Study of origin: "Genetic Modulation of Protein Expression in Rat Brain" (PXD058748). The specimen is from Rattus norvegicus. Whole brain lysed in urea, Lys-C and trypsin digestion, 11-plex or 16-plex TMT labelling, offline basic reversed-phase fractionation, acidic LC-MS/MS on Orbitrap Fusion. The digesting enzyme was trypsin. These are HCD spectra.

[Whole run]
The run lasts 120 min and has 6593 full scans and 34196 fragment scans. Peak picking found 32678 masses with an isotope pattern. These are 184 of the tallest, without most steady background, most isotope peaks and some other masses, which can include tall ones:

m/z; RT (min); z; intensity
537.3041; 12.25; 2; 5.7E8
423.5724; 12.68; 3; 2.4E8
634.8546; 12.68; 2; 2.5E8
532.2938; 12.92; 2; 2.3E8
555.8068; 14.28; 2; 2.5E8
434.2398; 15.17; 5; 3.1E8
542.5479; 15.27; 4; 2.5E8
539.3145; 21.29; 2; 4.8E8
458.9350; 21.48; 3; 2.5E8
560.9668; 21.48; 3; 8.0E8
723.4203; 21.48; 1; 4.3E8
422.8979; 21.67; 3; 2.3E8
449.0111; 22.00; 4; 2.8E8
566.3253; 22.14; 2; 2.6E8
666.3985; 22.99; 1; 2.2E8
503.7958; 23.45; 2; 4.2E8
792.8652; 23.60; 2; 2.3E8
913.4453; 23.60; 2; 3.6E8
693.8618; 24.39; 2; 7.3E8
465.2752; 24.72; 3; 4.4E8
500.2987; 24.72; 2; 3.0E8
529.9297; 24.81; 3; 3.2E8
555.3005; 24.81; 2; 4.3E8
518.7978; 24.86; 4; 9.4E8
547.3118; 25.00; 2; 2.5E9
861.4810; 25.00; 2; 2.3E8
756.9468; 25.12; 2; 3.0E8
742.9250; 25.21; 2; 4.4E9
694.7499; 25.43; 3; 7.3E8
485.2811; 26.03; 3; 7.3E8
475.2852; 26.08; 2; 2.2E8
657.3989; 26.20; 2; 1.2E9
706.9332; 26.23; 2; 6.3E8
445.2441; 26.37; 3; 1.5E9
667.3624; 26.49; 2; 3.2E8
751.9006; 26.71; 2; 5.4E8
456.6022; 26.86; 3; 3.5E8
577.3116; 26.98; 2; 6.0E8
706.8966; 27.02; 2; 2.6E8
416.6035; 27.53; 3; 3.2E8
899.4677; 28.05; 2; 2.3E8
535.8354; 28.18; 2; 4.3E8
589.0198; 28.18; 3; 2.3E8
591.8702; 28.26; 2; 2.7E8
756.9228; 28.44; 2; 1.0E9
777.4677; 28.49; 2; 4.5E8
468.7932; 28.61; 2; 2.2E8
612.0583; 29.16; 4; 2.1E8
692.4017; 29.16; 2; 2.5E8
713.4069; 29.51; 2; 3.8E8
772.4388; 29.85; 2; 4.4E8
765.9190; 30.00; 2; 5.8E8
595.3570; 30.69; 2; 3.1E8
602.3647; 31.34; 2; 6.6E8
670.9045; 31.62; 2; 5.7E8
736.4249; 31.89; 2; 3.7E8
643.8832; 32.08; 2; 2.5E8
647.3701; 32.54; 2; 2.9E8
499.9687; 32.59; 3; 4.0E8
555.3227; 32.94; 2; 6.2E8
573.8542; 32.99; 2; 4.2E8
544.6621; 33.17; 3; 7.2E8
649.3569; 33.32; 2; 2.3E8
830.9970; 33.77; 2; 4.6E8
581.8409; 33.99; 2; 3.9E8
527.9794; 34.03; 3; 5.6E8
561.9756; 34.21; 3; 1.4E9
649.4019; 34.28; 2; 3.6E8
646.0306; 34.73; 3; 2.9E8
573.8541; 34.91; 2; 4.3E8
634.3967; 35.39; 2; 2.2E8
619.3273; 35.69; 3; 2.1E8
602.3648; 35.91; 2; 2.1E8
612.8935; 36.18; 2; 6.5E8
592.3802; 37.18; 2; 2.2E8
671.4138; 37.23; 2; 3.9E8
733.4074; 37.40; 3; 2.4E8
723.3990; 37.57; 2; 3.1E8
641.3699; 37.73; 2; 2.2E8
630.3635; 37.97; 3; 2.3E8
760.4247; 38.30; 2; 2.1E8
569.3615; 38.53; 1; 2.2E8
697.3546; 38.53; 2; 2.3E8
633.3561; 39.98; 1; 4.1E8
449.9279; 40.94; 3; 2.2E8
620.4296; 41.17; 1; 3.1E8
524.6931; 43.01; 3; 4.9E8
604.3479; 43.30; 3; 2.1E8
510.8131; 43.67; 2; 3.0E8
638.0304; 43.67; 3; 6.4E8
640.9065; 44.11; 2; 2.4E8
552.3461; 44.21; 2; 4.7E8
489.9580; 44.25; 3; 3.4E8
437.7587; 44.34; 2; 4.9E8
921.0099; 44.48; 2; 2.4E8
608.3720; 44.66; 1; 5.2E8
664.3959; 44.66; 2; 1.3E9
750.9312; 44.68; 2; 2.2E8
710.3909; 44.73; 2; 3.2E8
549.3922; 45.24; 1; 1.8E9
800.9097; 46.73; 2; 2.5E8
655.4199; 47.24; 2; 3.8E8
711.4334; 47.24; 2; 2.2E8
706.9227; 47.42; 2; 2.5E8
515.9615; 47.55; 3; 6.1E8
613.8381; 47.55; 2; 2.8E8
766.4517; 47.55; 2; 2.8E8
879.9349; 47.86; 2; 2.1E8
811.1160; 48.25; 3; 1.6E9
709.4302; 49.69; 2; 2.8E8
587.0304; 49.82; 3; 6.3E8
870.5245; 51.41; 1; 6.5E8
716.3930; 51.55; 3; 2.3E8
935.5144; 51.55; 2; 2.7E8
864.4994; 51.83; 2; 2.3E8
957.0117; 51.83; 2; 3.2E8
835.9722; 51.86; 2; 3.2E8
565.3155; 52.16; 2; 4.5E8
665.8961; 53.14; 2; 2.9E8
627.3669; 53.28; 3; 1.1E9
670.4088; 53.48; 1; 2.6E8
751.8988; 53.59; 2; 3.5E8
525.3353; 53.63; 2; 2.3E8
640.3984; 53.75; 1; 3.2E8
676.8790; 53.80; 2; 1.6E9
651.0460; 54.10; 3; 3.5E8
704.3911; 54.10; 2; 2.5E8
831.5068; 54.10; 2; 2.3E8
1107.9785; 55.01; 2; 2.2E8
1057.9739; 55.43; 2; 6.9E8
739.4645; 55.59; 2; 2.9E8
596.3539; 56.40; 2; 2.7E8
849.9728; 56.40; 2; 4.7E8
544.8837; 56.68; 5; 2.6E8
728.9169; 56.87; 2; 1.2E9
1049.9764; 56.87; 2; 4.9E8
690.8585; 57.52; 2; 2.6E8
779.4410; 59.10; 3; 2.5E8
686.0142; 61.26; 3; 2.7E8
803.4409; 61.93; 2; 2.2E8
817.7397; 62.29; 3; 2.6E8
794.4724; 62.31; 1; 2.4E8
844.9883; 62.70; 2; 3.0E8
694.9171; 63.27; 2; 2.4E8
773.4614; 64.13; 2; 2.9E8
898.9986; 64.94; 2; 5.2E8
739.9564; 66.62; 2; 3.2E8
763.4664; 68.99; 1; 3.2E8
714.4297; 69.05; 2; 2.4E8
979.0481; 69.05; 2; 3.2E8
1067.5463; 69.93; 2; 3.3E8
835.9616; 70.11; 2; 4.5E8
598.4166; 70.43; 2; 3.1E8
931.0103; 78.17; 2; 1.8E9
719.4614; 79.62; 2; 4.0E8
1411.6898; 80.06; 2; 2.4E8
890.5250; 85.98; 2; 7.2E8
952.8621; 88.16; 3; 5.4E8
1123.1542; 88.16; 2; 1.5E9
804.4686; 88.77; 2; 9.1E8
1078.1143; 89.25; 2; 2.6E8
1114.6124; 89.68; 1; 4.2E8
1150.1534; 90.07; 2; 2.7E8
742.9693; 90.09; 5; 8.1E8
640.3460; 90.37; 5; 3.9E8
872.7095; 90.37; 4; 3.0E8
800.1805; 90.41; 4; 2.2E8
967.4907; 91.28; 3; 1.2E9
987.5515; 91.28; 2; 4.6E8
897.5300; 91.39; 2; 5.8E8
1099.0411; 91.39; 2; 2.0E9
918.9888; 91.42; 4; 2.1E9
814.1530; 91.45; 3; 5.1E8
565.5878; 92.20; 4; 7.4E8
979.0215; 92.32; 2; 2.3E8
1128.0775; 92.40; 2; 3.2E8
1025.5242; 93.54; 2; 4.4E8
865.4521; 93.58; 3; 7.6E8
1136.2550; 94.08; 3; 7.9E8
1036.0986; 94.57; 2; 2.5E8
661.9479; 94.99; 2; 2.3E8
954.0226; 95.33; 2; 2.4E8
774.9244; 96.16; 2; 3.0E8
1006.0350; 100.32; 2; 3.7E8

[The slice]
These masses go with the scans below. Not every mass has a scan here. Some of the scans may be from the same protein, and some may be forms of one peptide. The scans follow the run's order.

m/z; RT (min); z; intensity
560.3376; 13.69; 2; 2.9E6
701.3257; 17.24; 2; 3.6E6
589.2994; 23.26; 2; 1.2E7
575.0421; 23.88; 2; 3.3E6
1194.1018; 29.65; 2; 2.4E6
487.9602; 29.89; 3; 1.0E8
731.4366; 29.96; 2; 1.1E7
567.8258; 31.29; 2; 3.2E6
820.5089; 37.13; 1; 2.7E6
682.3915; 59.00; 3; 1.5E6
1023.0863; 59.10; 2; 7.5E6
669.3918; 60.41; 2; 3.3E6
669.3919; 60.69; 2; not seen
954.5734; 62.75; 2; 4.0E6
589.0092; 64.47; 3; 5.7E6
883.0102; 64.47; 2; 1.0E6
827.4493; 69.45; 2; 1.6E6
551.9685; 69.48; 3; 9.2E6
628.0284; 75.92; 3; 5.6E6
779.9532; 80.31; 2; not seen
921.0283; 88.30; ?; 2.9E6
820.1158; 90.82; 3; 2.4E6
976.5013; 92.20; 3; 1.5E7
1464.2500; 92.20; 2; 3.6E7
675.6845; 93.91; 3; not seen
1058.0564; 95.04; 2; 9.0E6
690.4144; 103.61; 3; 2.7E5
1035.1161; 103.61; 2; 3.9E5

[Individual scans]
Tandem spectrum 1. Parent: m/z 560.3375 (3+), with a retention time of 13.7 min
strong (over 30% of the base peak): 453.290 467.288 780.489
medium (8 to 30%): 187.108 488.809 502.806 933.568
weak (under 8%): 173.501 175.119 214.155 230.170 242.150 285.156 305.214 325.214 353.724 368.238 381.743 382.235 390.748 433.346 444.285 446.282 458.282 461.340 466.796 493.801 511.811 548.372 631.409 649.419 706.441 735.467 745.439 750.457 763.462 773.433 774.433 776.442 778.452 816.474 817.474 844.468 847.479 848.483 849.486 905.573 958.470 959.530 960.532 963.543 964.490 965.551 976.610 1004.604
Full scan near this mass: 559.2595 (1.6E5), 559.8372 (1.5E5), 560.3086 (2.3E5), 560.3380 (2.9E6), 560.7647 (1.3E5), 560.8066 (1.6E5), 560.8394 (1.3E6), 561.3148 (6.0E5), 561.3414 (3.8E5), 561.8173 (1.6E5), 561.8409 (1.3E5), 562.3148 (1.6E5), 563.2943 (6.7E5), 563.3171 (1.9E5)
Identified fragments: none made
Best hit: none found

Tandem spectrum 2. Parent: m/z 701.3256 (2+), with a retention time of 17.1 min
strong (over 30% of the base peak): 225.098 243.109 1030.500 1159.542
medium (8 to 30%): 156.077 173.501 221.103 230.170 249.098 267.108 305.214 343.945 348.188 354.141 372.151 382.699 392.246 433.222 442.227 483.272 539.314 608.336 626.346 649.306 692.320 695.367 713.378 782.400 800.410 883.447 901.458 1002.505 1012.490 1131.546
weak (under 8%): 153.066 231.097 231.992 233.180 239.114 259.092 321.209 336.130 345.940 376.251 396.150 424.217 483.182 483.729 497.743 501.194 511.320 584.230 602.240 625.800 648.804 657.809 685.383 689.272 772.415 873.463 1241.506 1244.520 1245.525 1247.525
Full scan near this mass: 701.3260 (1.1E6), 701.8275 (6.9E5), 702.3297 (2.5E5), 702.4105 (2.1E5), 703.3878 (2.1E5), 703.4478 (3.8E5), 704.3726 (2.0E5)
Identified fragments: y2-18 225.098, int. TE 231.097, int. EH-28 239.114, y2 243.109, int. EH-18 249.098, int. EE 259.092, int. EH 267.108, tag ion 305.214, y3-18 354.141, y3 372.151, b1 392.246, int. EEH 396.150, y4-18 483.182, y4 501.194, a2 511.320, b2 539.314, y5-18 584.230, y5 602.240, b3-18 608.336, b3 626.346, b9(2+) 648.804, b9(2+) M+1 649.306, a4 685.383, y6 689.272, prec-18(2+) 692.320, b4-18 695.367, b4 713.378, a5 772.415, b5-18 782.400, b5 800.410, a6 873.463, b6-18 883.447, b6 901.458, a7 1002.505, b7-18 1012.490, b7 1030.500, a8 1131.546, b8 1159.542
Best hit: [TMTpro]-SFSSSTEEHS - firm, 99%
Protein: Small glutamine-rich tetratricopeptide repeat-containing protein beta (Sgtb, Q80W98)

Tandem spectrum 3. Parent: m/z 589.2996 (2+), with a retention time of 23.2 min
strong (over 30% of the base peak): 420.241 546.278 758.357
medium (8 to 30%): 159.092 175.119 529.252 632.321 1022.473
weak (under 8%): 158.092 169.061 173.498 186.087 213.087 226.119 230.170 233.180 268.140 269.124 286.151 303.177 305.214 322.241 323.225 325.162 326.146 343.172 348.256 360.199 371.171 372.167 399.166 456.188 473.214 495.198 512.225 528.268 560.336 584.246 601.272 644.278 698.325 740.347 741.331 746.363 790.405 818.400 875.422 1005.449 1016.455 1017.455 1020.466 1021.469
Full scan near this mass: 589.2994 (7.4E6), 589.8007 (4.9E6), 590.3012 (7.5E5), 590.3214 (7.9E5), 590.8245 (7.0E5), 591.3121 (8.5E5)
Identified fragments: y1-17 158.092, Imm-W 159.092, y1 175.119, int. GQ 186.087, int. PD 213.087, y2-17 286.151, y2 303.177, tag ion 305.214, y3-17 343.172, y3 360.199, y6-17(2+) 371.171, int. WGQ 372.167, int. PDW 399.166, b1 420.241, int. PDWG 456.188, y4-18 528.268, y4-17 529.252, y4 546.278, int. PDWGQ 584.246, b3 632.321, y5-17 644.278, y6-18 740.347, y6-17 741.331, y6 758.357, a4 790.405, b4 818.400, b5 875.422
Best hit: [TMTpro]-DPDWGQR - firm, 99%
Protein: C2CD2-like (C2cd2l, F7EUW3)

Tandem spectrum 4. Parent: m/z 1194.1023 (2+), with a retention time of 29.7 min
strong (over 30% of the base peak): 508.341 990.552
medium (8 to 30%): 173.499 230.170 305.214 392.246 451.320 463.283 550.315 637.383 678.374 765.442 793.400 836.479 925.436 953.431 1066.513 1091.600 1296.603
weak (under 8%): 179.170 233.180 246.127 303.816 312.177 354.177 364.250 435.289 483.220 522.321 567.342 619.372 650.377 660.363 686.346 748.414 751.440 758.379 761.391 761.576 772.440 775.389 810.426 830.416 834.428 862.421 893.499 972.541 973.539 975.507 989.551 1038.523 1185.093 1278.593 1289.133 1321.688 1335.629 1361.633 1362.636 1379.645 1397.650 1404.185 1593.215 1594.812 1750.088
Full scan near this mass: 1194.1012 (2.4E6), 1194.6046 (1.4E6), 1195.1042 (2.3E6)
Identified fragments: tag ion 305.214, int. PGAQ 354.177, a1 364.250, b1 392.246, a2 435.289, y1 451.320, b2 463.283, int. PGAQE 483.220, y2 508.341, a3 522.321, b3 550.315, y3-18 619.372, y3 637.383, a4 650.377, b4-18 660.363, b4 678.374, y4-17 748.414, y4 765.442, b5-18 775.389, b5 793.400, y5 836.479, y6 893.499, a6 925.436, b6 953.431, y7-18 972.541, y7-18 M+1 973.539, y7 990.552, a7 1038.523, b7 1066.513, y8 1091.600, prec-18(2+) 1185.093, b9-18 1278.593, b9 1296.603, y10 1321.688, b10-18 1379.645, b10 1397.650, y12 1594.812
Best hit: [TMTpro]-SASQDC[Carbamidomethyl]IETTPGAQEGK[TMTpro] - firm, 99%
Protein: Amyloid-beta A4 precursor protein-binding family A member 2 (Apba2, O35431)

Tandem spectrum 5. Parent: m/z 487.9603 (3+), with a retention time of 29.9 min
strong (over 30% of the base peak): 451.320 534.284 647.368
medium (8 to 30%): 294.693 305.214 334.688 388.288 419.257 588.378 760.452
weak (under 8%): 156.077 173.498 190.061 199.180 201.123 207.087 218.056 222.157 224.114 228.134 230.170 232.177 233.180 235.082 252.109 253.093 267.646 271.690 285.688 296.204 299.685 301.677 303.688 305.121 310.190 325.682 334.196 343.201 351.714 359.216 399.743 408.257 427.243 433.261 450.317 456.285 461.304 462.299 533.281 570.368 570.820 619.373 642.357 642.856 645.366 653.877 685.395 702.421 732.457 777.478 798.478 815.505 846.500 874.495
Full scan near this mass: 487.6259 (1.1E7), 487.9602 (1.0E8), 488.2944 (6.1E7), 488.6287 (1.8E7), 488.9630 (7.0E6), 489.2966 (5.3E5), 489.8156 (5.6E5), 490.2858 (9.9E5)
Identified fragments: int. NH-28 224.114, int. LN 228.134, int. NH 252.109, y2(2+) 294.693, tag ion 305.214, y3-17(2+) 343.201, y3(2+) 351.714, y4-17(2+) 399.743, y4(2+) 408.257, b1 419.257, y1 451.320, y5-17(2+) 456.285, b2 534.284, y2-18 570.368, y2 588.378, a3 619.373, b3 647.368, y3-17 685.395, y3 702.421, a4 732.457, b4 760.452, y4-17 798.478, y4 815.505, a5 846.500, b5 874.495
Best hit: [TMTpro]-NDILNHK[TMTpro] - firm, 99%
Protein: Bleomycin hydrolase (Blmh, P70645)

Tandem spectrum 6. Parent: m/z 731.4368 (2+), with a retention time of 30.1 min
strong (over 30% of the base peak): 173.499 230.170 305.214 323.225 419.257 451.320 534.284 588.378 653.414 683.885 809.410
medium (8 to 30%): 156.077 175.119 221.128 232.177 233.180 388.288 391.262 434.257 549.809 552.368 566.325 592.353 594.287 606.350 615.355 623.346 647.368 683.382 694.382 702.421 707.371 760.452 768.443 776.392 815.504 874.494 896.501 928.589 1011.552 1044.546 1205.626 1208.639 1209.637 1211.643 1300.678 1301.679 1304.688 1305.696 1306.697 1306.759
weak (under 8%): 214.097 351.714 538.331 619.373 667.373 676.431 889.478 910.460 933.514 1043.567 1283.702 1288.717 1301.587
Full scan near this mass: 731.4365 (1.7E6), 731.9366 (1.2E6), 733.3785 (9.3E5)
The same neutral mass as scan 5, in a different charge state and at about the same time. Shared peaks include scan 5's b2, b3, b4, b5, y1, y2, y3 and y4.
Identified fragments: tag ion 305.214, a1 391.262, b1 419.257, y1 451.320, b2 534.284, y2 588.378, a3 619.373, b3 647.368, y3 702.421, b4 760.452, y4 815.504, b5 874.494, y5 928.589, b6 1011.552
Best hit: [TMTpro]-NDILNHK[TMTpro] - firm, 98%
Protein: Bleomycin hydrolase (Blmh, P70645)
Another precursor seems to contribute: [TMTpro]-NFGADTTK[TMTpro] (2+, m/z 731.41): y2 552.368, b2 566.325, b3 623.346, y3 653.414, b4 694.382, y4 768.443, b5 809.410, y6 896.501, b6 910.460, y7 1043.567

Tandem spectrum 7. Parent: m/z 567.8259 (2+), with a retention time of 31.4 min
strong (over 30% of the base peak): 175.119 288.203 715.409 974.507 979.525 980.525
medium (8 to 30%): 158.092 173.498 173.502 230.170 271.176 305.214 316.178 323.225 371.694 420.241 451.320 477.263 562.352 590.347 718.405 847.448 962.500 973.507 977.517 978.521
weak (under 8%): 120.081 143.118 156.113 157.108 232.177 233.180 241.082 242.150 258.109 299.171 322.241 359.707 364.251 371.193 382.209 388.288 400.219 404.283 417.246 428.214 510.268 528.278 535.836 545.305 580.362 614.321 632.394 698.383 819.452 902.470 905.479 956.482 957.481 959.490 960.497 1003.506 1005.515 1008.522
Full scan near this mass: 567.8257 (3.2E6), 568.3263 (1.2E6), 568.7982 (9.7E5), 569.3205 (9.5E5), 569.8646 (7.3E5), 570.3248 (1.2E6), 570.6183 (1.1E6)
Identified fragments: y1-18 157.108, y1-17 158.092, y1 175.119, int. LQ 242.150, int. QE 258.109, y2-17 271.176, y2 288.203, int. GLQ 299.171, tag ion 305.214, int. LQE 371.193, y3-17 400.219, y3 417.246, b1 420.241, int. GLQE 428.214, b2 477.263, y4-17 528.278, y4 545.305, a3 562.352, b3 590.347, y6-17 698.383, y6 715.409, b4 718.405, a5 819.452, b5 847.448
Best hit: [TMTpro]-DGLQELR - firm, 99%
Protein: Cytoplasmic dynein 2 heavy chain 1 (rCG_31851, A6JN23)

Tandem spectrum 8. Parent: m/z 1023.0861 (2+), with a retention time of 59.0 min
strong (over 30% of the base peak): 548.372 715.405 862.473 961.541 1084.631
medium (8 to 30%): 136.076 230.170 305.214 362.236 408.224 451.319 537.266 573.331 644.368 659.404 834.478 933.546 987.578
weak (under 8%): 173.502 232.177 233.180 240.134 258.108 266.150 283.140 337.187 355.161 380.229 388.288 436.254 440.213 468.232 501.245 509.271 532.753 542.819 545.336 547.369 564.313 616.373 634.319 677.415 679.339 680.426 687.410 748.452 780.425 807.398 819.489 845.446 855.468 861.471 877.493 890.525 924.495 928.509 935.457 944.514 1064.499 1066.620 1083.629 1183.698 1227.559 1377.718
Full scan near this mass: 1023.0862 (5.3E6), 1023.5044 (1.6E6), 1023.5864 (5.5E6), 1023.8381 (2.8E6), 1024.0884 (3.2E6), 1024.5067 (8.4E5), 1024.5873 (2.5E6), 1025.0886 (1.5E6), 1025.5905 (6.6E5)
Identified fragments: int. PAA 240.134, int. PPA 266.150, int. PNA 283.140, tag ion 305.214, int. PPAA 337.187, b1 362.236, int. PPAAA 408.224, int. PAAAE 440.213, y1 451.319, int. PNAAF 501.245, int. PPAAAE 537.266, y8(2+) 542.819, a3 545.336, y2 548.372, b3 573.331, a4 616.373, b4 644.368, y3-18 659.404, y3 677.415, a5 687.410, b5 715.405, y4 748.452, y5 819.489, a6 834.478, b6-17 845.446, b6 862.473, y6 890.525, a7 933.546, b7-17 944.514, b7 961.541, y7 987.578, y8-18 1066.620, y8 1084.631, y9 1183.698
Best hit: [TMTpro]-GPNAAFVPPAAAEPK[TMTpro] - firm, 99%
Protein: Proto-oncogene tyrosine-protein kinase Src (Src, Q9WUD9)

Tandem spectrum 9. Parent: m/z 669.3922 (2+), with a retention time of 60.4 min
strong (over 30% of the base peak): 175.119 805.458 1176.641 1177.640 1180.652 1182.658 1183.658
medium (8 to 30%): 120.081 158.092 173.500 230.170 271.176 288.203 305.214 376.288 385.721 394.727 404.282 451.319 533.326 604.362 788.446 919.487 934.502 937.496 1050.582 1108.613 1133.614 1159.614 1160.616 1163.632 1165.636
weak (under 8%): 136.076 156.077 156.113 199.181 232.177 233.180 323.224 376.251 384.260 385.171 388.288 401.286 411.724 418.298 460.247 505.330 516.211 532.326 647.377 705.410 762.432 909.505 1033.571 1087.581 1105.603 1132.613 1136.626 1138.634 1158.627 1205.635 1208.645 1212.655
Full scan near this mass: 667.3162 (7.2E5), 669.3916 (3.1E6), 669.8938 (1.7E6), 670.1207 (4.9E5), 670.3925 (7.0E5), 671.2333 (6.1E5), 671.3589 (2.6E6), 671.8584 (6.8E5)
Identified fragments: y1-17 158.092, y1 175.119, y2-17 271.176, y2 288.203, tag ion 305.214, a1 376.288, y3-17 384.260, y3 401.286, b1 404.282, a2 505.330, y4 532.326, b2 533.326, b3 604.362, b4 705.410, b5-18 788.446, y7 805.458, a6 909.505, b6-18 919.487, y8 934.502, b6 937.496, b7 1050.582
Best hit: [TMTpro]-VEATTMLIR - firm, 99%
Protein: Iron-sulfur cluster assembly factor IBA57, mitochondrial (Iba57, D4ADG2)

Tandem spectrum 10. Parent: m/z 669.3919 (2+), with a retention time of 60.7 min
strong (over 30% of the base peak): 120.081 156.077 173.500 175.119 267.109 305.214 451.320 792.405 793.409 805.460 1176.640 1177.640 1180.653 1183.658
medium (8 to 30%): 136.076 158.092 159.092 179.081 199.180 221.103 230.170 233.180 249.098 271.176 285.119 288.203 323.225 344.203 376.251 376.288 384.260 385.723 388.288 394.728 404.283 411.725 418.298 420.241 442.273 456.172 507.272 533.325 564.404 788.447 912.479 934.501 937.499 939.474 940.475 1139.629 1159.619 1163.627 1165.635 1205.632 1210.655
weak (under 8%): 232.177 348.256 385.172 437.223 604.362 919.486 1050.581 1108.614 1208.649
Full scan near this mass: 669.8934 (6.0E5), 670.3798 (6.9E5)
The same precursor as scan 9 and at about the same time. The peaks in common include that scan's b2, b3, b6, b7, y1, y2, y7 and y8.
Identified fragments: y1-17 158.092, y1 175.119, y2-17 271.176, y2 288.203, tag ion 305.214, a1 376.288, y3-17 384.260, b1 404.283, b2 533.325, b3 604.362, b5-18 788.447, y7 805.460, b6-18 919.486, y8 934.501, b6 937.499, b7 1050.581
Best hit: [TMTpro]-VEATTMLIR - firm, 99%
Protein: Iron-sulfur cluster assembly factor IBA57, mitochondrial (Iba57, D4ADG2)

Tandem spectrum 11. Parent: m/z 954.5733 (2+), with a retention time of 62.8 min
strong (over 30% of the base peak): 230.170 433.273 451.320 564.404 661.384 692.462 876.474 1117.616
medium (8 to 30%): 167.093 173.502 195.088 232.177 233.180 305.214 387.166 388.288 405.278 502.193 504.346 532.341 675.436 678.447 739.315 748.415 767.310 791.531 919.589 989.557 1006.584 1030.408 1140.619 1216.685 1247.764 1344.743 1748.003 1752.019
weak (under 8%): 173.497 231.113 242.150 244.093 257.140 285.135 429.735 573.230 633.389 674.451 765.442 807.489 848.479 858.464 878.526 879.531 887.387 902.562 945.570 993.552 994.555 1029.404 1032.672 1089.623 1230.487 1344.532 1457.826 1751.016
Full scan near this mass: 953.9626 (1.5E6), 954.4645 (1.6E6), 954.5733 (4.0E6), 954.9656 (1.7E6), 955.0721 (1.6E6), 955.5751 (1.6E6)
Identified fragments: int. QL 242.150, tag ion 305.214, a1 405.278, b1 433.273, y1 451.320, a2 504.346, b2 532.341, y2 564.404, a3 633.389, b3 661.384, y3-18 674.451, y3-17 675.436, y3 692.462, b4 748.415, y4 791.531, a5 848.479, b5-18 858.464, b5 876.474, y5-17 902.562, y5 919.589, prec-18(2+) 945.570, b6 989.557, y6 1032.672, a7 1089.623, b7 1117.616, b8 1216.685, y8 1247.764, b9 1344.743, b10 1457.826
Best hit: [TMTpro]-QVESQLQVQLK[TMTpro] - firm, 99%
Protein: Ring finger protein 214 (Rnf214, D4A3V4)

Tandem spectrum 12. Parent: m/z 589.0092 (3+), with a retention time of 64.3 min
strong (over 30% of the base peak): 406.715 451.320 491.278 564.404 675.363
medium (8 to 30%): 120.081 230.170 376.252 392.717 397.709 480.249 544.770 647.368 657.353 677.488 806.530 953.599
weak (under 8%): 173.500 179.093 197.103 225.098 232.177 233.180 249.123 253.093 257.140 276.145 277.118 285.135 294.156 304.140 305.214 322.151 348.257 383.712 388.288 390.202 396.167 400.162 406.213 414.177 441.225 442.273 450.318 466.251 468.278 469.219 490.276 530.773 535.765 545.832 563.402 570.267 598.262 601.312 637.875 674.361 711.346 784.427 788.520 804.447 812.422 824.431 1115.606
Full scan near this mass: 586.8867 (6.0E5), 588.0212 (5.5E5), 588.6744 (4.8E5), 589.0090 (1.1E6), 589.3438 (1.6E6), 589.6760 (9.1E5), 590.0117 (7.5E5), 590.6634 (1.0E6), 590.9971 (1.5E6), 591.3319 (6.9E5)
Identified fragments: Imm-F 120.081, int. SH-28 197.103, int. SH 225.098, int. FE-28 249.123, int. HF-28 257.140, int. FE 277.118, int. HF 285.135, int. PSH-18 304.140, tag ion 305.214, int. PSH 322.151, a1 348.257, b1 376.252, int. FEL 390.202, int. HFE-18 396.167, b5-18(2+) 397.709, b5(2+) 406.715, int. HFE 414.177, y1 451.320, int. PSHF 469.219, b6(2+) 480.249, b2 491.278, b7-18(2+) 535.765, b7(2+) 544.770, y6(2+) 545.832, y2 564.404, int. PSHFE 598.262, b8(2+) 601.312, y8(2+) 637.875, a4 647.368, b4-18 657.353, b4 675.363, y3 677.488, int. PSHFEL 711.346, a5 784.427, y4-18 788.520, y4 806.530, b5 812.422, y5 953.599
Best hit: [TMTpro]-ADPSHFELLK[TMTpro] - firm, 99%
Protein: Ribosomal protein S6 kinase alpha-1 (Rps6ka1, Q63531)

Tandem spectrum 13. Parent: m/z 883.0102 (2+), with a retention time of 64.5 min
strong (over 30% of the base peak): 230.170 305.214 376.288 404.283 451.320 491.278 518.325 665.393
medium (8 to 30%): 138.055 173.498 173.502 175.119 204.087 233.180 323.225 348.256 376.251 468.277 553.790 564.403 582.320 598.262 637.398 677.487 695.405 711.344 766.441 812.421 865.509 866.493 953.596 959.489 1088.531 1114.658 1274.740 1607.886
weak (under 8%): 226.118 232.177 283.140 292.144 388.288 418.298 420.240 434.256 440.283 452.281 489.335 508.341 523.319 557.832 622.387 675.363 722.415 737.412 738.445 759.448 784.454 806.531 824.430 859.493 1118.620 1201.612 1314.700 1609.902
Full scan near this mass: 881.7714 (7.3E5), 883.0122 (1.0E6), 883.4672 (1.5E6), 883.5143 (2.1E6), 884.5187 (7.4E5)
The same neutral mass as scan 12, at another charge and at about the same time. Recurring here: that scan's b2, b4, b5, y1, y2, y3, y4 and y5.
Identified fragments: tag ion 305.214, a1 348.256, b1 376.251, y1 451.320, b2 491.278, y2 564.403, int. PSHFE 598.262, b4 675.363, y3 677.487, int. PSHFEL 711.344, y4 806.531, b5 812.421, y5 953.596, b6 959.489, b7 1088.531, b8 1201.612, y8 1274.740, b9 1314.700
Best hit: [TMTpro]-ADPSHFELLK[TMTpro] - firm, 99%
Protein: Ribosomal protein S6 kinase alpha-1 (Rps6ka1, Q63531)

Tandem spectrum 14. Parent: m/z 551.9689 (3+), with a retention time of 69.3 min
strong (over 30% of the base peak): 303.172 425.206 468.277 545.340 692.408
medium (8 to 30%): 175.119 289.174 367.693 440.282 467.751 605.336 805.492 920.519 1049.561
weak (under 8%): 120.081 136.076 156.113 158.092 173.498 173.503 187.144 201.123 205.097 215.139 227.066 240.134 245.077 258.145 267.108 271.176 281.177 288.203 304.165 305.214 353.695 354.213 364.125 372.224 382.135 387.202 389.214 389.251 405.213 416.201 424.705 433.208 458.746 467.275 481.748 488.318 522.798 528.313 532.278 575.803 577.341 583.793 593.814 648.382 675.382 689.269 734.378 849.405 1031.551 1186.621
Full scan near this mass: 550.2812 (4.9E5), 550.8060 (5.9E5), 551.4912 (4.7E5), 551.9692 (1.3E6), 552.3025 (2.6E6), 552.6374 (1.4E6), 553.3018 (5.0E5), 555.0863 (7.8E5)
Identified fragments: Imm-F 120.081, Imm-Y 136.076, y1-17 158.092, y1 175.119, int. TL-28 187.144, int. VT 201.123, int. FG 205.097, int. TL 215.139, int. ED-18 227.066, int. GVT-18 240.134, int. ED 245.077, int. GVT 258.145, int. HE 267.108, y2-17 271.176, y2 288.203, b2(2+) 303.172, int. FGV 304.165, tag ion 305.214, int. HED-18 364.125, b3(2+) 367.693, y3-17 372.224, int. HED 382.135, y3 389.251, int. FGVT 405.213, b4-18(2+) 416.201, b4(2+) 425.206, int. DIFG 433.208, a1 440.282, b1 468.277, b5(2+) 481.748, y4 488.318, y5-17 528.313, y5 545.340, a2 577.341, b7(2+) 583.793, y10(2+) 593.814, b2 605.336, y6-17 675.382, y6 692.408, b3 734.378, y7 805.492, b4 849.405, y8 920.519, y9-18 1031.551, y9 1049.561, y10 1186.621
Best hit: [TMTpro]-YHEDIFGVTLR - firm, 99%
Protein: Nitric oxide synthase 1 (Nos1, P29476)

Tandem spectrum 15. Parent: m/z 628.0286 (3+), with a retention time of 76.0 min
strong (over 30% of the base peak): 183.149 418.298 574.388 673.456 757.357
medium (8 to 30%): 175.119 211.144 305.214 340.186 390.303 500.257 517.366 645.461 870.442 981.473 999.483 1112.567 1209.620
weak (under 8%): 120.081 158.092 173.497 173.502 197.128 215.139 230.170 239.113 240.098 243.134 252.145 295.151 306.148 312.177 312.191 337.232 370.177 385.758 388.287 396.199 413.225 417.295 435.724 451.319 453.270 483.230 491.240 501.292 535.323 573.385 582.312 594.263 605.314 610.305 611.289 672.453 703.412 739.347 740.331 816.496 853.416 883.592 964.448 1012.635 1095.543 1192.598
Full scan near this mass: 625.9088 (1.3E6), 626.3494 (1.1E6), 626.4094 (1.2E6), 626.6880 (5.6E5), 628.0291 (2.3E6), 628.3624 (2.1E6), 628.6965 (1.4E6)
Identified fragments: y1-17 158.092, y1 175.119, int. PL-28 183.149, int. VP 197.128, int. PL 211.144, int. LE-28 215.139, int. TH 239.113, int. LE 243.134, y2-17 295.151, tag ion 305.214, y5-17(2+) 306.148, y2 312.177, int. PLE 340.186, y6-18(2+) 370.177, a1 390.303, y3-17 396.199, y3 413.225, b1 418.298, y7(2+) 435.724, int. PLEL 453.270, y4-17 483.230, y8-18(2+) 491.240, y4 500.257, b2 517.366, b3 574.388, int. PLELE 582.312, y10(2+) 605.314, y5-18 610.305, y5-17 611.289, a4 645.461, b4 673.456, y6-18 739.347, y6-17 740.331, y6 757.357, y7-17 853.416, y7 870.442, b6 883.592, y8-18 981.473, y8 999.483, b7 1012.635, y9-17 1095.543, y9 1112.567, y10-17 1192.598, y10 1209.620
Best hit: [TMTpro]-IVGVPLELEQSTHR - firm, 99%
Protein: Leucine-rich repeat-containing protein 7 (Lrrc7, P70587)

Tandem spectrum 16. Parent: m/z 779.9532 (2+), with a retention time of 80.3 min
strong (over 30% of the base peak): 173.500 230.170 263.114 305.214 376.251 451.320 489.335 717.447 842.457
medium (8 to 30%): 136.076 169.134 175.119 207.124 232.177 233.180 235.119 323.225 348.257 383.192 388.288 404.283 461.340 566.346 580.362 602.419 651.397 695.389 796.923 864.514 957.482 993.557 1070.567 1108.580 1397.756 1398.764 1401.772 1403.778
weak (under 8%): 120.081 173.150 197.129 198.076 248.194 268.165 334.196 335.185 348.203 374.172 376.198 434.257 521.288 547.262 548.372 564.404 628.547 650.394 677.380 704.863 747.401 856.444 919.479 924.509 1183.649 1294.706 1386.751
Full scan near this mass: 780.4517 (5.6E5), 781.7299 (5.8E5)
Identified fragments: Imm-F 120.081, tag ion 305.214, a1 348.257, b1 376.251, y1 451.320, a2 461.340, b2 489.335, y2 566.346, b3 602.419, y3-18 677.380, y3 695.389, b4 717.447, y4 842.457, b5 864.514, y5 957.482, b6 993.557, y6 1070.567, b7 1108.580, y7 1183.649
Best hit: [TMTpro]-ALLDFEDK[TMTpro] - firm, 99%
Protein: Major vault protein (Mvp, Q62667)

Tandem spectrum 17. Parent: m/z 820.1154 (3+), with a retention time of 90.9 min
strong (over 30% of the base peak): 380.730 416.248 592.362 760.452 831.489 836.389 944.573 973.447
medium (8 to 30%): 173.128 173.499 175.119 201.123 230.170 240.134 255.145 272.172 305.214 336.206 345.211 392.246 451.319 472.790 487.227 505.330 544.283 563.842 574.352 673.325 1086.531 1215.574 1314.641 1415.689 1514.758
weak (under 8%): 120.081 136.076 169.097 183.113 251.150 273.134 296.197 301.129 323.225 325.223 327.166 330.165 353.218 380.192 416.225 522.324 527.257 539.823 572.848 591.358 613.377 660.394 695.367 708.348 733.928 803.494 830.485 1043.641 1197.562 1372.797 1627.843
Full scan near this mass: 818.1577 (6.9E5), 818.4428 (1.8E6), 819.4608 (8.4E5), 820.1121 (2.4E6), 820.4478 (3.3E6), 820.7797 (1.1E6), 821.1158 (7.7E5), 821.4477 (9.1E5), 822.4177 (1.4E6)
Identified fragments: Imm-Y 136.076, int. PA 169.097, int. LS-28 173.128, y1 175.119, int. LS-18 183.113, int. LS 201.123, int. PAA 240.134, int. LH 251.150, y2-17 255.145, y2 272.172, int. HY-28 273.134, int. HY 301.129, tag ion 305.214, int. SPAA 327.166, int. TVE 330.165, int. PAAI 353.218, int. ELH 380.192, b1 392.246, y4 416.225, y8(2+) 487.227, b2 505.330, y5-17 527.257, y5 544.283, b3-18 574.352, b3 592.362, y6 673.325, y12(2+) 708.348, b5 760.452, a6 803.494, b6 831.489, y7 836.389, b7 944.573, y8 973.447, b8 1043.641, y9 1086.531, y10-18 1197.562, y10 1215.574, y11 1314.641, b11 1372.797, y12 1415.689, y13 1514.758, y14 1627.843
Best hit: [TMTpro]-SLSPAAIVTVELHYEQGSPR - firm, 99%
Protein: C2CD2-like (C2cd2l, F7EUW3)

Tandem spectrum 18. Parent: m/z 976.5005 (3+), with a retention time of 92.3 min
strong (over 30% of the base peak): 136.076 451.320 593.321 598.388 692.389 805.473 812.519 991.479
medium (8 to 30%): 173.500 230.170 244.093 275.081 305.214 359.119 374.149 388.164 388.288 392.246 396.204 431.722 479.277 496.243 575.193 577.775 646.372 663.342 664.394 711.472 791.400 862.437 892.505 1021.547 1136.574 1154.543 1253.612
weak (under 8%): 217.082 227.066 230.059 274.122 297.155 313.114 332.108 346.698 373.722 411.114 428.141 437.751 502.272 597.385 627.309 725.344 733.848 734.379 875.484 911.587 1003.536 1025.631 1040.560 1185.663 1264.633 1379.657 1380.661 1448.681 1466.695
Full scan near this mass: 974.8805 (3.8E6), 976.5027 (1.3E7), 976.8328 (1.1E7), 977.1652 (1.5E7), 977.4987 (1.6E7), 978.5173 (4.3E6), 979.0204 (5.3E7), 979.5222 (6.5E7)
Identified fragments: Imm-Y 136.076, int. SE 217.082, int. DQ 244.093, int. LC[Carbamidomethyl] 274.122, int. C[Carbamidomethyl]N 275.081, tag ion 305.214, int. SED 332.108, int. DQD 359.119, int. C[Carbamidomethyl]NV 374.149, int. LC[Carbamidomethyl]N 388.164, b1 392.246, y1 451.320, b2 479.277, b3 593.321, y2 598.388, a4 664.394, b4 692.389, y3 711.472, b5 805.473, y4 812.519, b6-17 875.484, b6 892.505, y5 911.587, b7-18 1003.536, b7 1021.547, y6 1025.631, b8 1136.574, y7 1185.663, b9 1264.633, b10 1379.657, b10 M+1 1380.661, b11-18 1448.681, b11 1466.695
Best hit: [TMTpro]-SSNVLSEDQDSYLC[Carbamidomethyl]NVTLFK[TMTpro] - firm, 99%
Protein: V-type proton ATPase subunit C 1 (Atp6v1c1, Q5FVI6)

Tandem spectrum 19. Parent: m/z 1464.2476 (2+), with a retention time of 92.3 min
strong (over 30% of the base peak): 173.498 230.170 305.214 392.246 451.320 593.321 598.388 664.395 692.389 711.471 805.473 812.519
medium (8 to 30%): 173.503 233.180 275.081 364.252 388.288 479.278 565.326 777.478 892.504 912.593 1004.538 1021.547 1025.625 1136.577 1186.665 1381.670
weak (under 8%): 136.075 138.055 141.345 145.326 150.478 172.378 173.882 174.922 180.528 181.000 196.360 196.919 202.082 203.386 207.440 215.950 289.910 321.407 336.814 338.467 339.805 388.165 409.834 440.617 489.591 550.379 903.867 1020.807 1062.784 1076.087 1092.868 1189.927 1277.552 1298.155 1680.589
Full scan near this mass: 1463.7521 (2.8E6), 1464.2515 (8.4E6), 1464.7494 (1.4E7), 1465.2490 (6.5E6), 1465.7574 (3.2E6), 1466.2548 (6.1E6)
The same neutral mass as scan 18, at another charge and at about the same time. Recurring here: scan 18's b6, b7, b8, y1, y2, y3, y4 and y6.
Identified fragments: Imm-Y 136.075, int. SN 202.082, int. C[Carbamidomethyl]N 275.081, tag ion 305.214, a1 364.252, int. LC[Carbamidomethyl]N 388.165, b1 392.246, y1 451.320, b2 479.278, a3 565.326, b3 593.321, y2 598.388, a4 664.395, b4 692.389, y3 711.471, a5 777.478, b5 805.473, y4 812.519, b6 892.504, b7 1021.547, y6 1025.625, b8 1136.577
Best hit: [TMTpro]-SSNVLSEDQDSYLC[Carbamidomethyl]NVTLFK[TMTpro] - firm, 99%
Protein: V-type proton ATPase subunit C 1 (Atp6v1c1, Q5FVI6)

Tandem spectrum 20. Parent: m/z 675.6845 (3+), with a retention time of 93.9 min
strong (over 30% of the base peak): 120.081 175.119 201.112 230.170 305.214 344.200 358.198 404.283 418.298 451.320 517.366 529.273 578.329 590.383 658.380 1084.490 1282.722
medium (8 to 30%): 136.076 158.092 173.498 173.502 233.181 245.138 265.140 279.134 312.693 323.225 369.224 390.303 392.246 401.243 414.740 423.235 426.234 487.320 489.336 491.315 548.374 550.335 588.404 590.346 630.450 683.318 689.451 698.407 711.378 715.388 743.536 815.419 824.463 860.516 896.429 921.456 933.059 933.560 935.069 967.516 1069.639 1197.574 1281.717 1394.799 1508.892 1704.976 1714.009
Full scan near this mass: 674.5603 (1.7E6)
Identified fragments: Imm-F 120.081, y1-17 158.092, y1 175.119, tag ion 305.214, b3(2+) 358.198, a1 390.303, b4(2+) 414.740, b1 418.298, y3 423.235, a2 550.335, b2 578.329, y5 683.318, b3 715.388, y7 896.429, y9 1084.490, y10 1197.574
Best hit: [TMTpro]-LC[Carbamidomethyl]HLLGMNVMEFTR - firm, 99%
Protein: Myosin-10 (Myh10, Q9JLT0)

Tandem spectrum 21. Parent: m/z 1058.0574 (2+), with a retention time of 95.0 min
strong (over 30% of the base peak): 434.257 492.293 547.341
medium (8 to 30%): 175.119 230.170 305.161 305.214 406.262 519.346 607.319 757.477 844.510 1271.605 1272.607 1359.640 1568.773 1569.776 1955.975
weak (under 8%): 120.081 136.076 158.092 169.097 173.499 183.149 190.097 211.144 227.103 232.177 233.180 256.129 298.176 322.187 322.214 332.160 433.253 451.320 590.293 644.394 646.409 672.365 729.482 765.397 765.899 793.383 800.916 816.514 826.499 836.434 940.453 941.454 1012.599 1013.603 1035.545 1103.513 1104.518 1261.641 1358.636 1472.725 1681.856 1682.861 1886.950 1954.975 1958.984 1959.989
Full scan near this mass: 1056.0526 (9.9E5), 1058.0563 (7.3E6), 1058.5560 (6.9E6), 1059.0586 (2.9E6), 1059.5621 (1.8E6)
Identified fragments: Imm-F 120.081, Imm-Y 136.076, y1-17 158.092, int. PA 169.097, y1 175.119, int. LP-28 183.149, int. LP 211.144, int. SPA 256.129, int. PLS 298.176, y2-17 305.161, tag ion 305.214, y2 322.187, int. PAY 332.160, a1 406.262, b1 434.257, y4 492.293, a2 519.346, b2 547.341, y5-17 590.293, y5 607.319, b3 644.394, a4 729.482, b4 757.477, y7 793.383, a5 816.514, b5-18 826.499, b5 844.510, y8 940.453, b7 1012.599, b7 M+1 1013.603, y9 1103.513, y9 M+1 1104.518, y11 1271.605, y12 1358.636, y14 1568.773, y15 1681.856
Best hit: [TMTpro]-ELPLSPAYFGEDGIFR - firm, 99%
Protein: Pre-B-cell leukemia transcription factor-interacting protein 1 (Pbxip1, A2VD12)

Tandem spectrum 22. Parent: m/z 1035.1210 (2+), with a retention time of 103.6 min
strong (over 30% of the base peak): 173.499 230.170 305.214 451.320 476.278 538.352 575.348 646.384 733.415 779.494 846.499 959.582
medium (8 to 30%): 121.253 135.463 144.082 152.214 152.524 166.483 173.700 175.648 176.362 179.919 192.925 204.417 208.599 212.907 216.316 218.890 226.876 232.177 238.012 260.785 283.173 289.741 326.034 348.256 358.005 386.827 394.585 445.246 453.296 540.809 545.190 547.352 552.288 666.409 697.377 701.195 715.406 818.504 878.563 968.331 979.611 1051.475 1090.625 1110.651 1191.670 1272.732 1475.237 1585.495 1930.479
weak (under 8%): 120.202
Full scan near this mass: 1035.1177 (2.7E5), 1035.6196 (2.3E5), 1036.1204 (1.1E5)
Identified fragments: tag ion 305.214, int. SLIM 445.246, y1 451.320, b2 476.278, y2 538.352, a3 547.352, b3 575.348, b4 646.384, y3 666.409, b5-18 715.406, b5 733.415, y4 779.494, a6 818.504, b6 846.499, y5 878.563, b7 959.582, y6 979.611, b8 1090.625, y7 1110.651, b9 1191.670, b10-18 1272.732
Best hit: [TMTpro]-GNVASLIMTVLQSK[TMTpro] - firm, 99%
Protein: Plexin-A4 (Plxna4, D3ZES7)

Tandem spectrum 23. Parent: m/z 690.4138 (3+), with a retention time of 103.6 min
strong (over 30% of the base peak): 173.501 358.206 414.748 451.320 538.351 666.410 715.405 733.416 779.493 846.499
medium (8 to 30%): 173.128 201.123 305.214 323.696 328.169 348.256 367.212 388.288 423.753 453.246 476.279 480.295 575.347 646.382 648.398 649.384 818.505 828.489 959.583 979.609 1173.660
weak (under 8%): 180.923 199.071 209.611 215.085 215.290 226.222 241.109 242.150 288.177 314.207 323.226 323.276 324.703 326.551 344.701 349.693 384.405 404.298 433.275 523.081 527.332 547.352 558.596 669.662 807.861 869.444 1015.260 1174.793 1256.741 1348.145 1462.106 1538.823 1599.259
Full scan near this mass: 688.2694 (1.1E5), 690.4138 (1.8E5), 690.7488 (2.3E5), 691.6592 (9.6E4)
The same neutral mass as scan 22, in a different charge state and at about the same time. Recurring here: scan 22's b5, b6, b7, y1, y2, y3, y4 and y6.
Identified fragments: int. SL-28 173.128, int. SL 201.123, int. LQ 242.150, tag ion 305.214, int. SLI 314.207, y3-18(2+) 324.703, y1 451.320, b2 476.279, y2 538.351, a3 547.352, b3 575.347, b4 646.382, y3-18 648.398, y3-17 649.384, y3 666.410, b5-18 715.405, b5 733.416, y4 779.493, a6 818.505, b6-18 828.489, b6 846.499, b7 959.583, y6 979.609, b9-18 1173.660
Best hit: [TMTpro]-GNVASLIMTVLQSK[TMTpro] - firm, 99%
Protein: Plexin-A4 (Plxna4, D3ZES7)

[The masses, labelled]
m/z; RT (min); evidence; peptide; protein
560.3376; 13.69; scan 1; not assigned; -
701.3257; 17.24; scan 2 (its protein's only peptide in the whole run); [TMTpro]-SFSSSTEEHS; Sgtb (rests on one peptide)
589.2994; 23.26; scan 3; [TMTpro]-DPDWGQR; C2cd2l
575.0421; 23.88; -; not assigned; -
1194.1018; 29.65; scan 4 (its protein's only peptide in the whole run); [TMTpro]-SASQDC[Carbamidomethyl]IETTPGAQEGK[TMTpro]; Apba2 (rests on one peptide)
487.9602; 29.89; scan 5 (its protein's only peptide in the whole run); [TMTpro]-NDILNHK[TMTpro]; Blmh (rests on one peptide)
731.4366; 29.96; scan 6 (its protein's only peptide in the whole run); [TMTpro]-NDILNHK[TMTpro]; Blmh (rests on one peptide)
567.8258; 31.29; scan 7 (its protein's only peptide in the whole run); [TMTpro]-DGLQELR; Cytoplasmic dynein 2 heavy chain 1 (A6JN23) (rests on one peptide)
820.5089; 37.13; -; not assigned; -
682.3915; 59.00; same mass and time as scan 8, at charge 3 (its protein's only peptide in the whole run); [TMTpro]-GPNAAFVPPAAAEPK[TMTpro]; Src (rests on one peptide)
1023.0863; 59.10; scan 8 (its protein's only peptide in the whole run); [TMTpro]-GPNAAFVPPAAAEPK[TMTpro]; Src (rests on one peptide)
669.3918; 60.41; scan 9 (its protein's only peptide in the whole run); [TMTpro]-VEATTMLIR; Iba57 (rests on one peptide)
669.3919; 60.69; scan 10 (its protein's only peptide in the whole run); [TMTpro]-VEATTMLIR; Iba57 (rests on one peptide)
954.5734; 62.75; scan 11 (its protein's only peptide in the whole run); [TMTpro]-QVESQLQVQLK[TMTpro]; Rnf214 (rests on one peptide)
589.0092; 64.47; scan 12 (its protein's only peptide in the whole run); [TMTpro]-ADPSHFELLK[TMTpro]; Rps6ka1 (rests on one peptide)
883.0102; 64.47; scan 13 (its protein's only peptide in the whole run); [TMTpro]-ADPSHFELLK[TMTpro]; Rps6ka1 (rests on one peptide)
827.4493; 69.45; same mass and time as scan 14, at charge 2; [TMTpro]-YHEDIFGVTLR; Nos1
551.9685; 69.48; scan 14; [TMTpro]-YHEDIFGVTLR; Nos1
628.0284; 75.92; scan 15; [TMTpro]-IVGVPLELEQSTHR; Lrrc7
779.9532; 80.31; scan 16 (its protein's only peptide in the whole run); [TMTpro]-ALLDFEDK[TMTpro]; Mvp (rests on one peptide)
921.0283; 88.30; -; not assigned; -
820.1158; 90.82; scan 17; [TMTpro]-SLSPAAIVTVELHYEQGSPR; C2cd2l
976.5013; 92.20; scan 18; [TMTpro]-SSNVLSEDQDSYLC[Carbamidomethyl]NVTLFK[TMTpro]; Atp6v1c1
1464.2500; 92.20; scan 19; [TMTpro]-SSNVLSEDQDSYLC[Carbamidomethyl]NVTLFK[TMTpro]; Atp6v1c1
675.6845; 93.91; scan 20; [TMTpro]-LC[Carbamidomethyl]HLLGMNVMEFTR; Myh10
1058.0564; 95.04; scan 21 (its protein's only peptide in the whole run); [TMTpro]-ELPLSPAYFGEDGIFR; Pbxip1 (rests on one peptide)
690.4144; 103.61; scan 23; [TMTpro]-GNVASLIMTVLQSK[TMTpro]; Plxna4
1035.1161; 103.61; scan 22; [TMTpro]-GNVASLIMTVLQSK[TMTpro]; Plxna4

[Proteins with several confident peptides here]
- Scans 3 and 17: 2 peptides of C2CD2-like (C2cd2l, F7EUW3). These scans cover residues 2-8 and 394-413 of its 708 residues.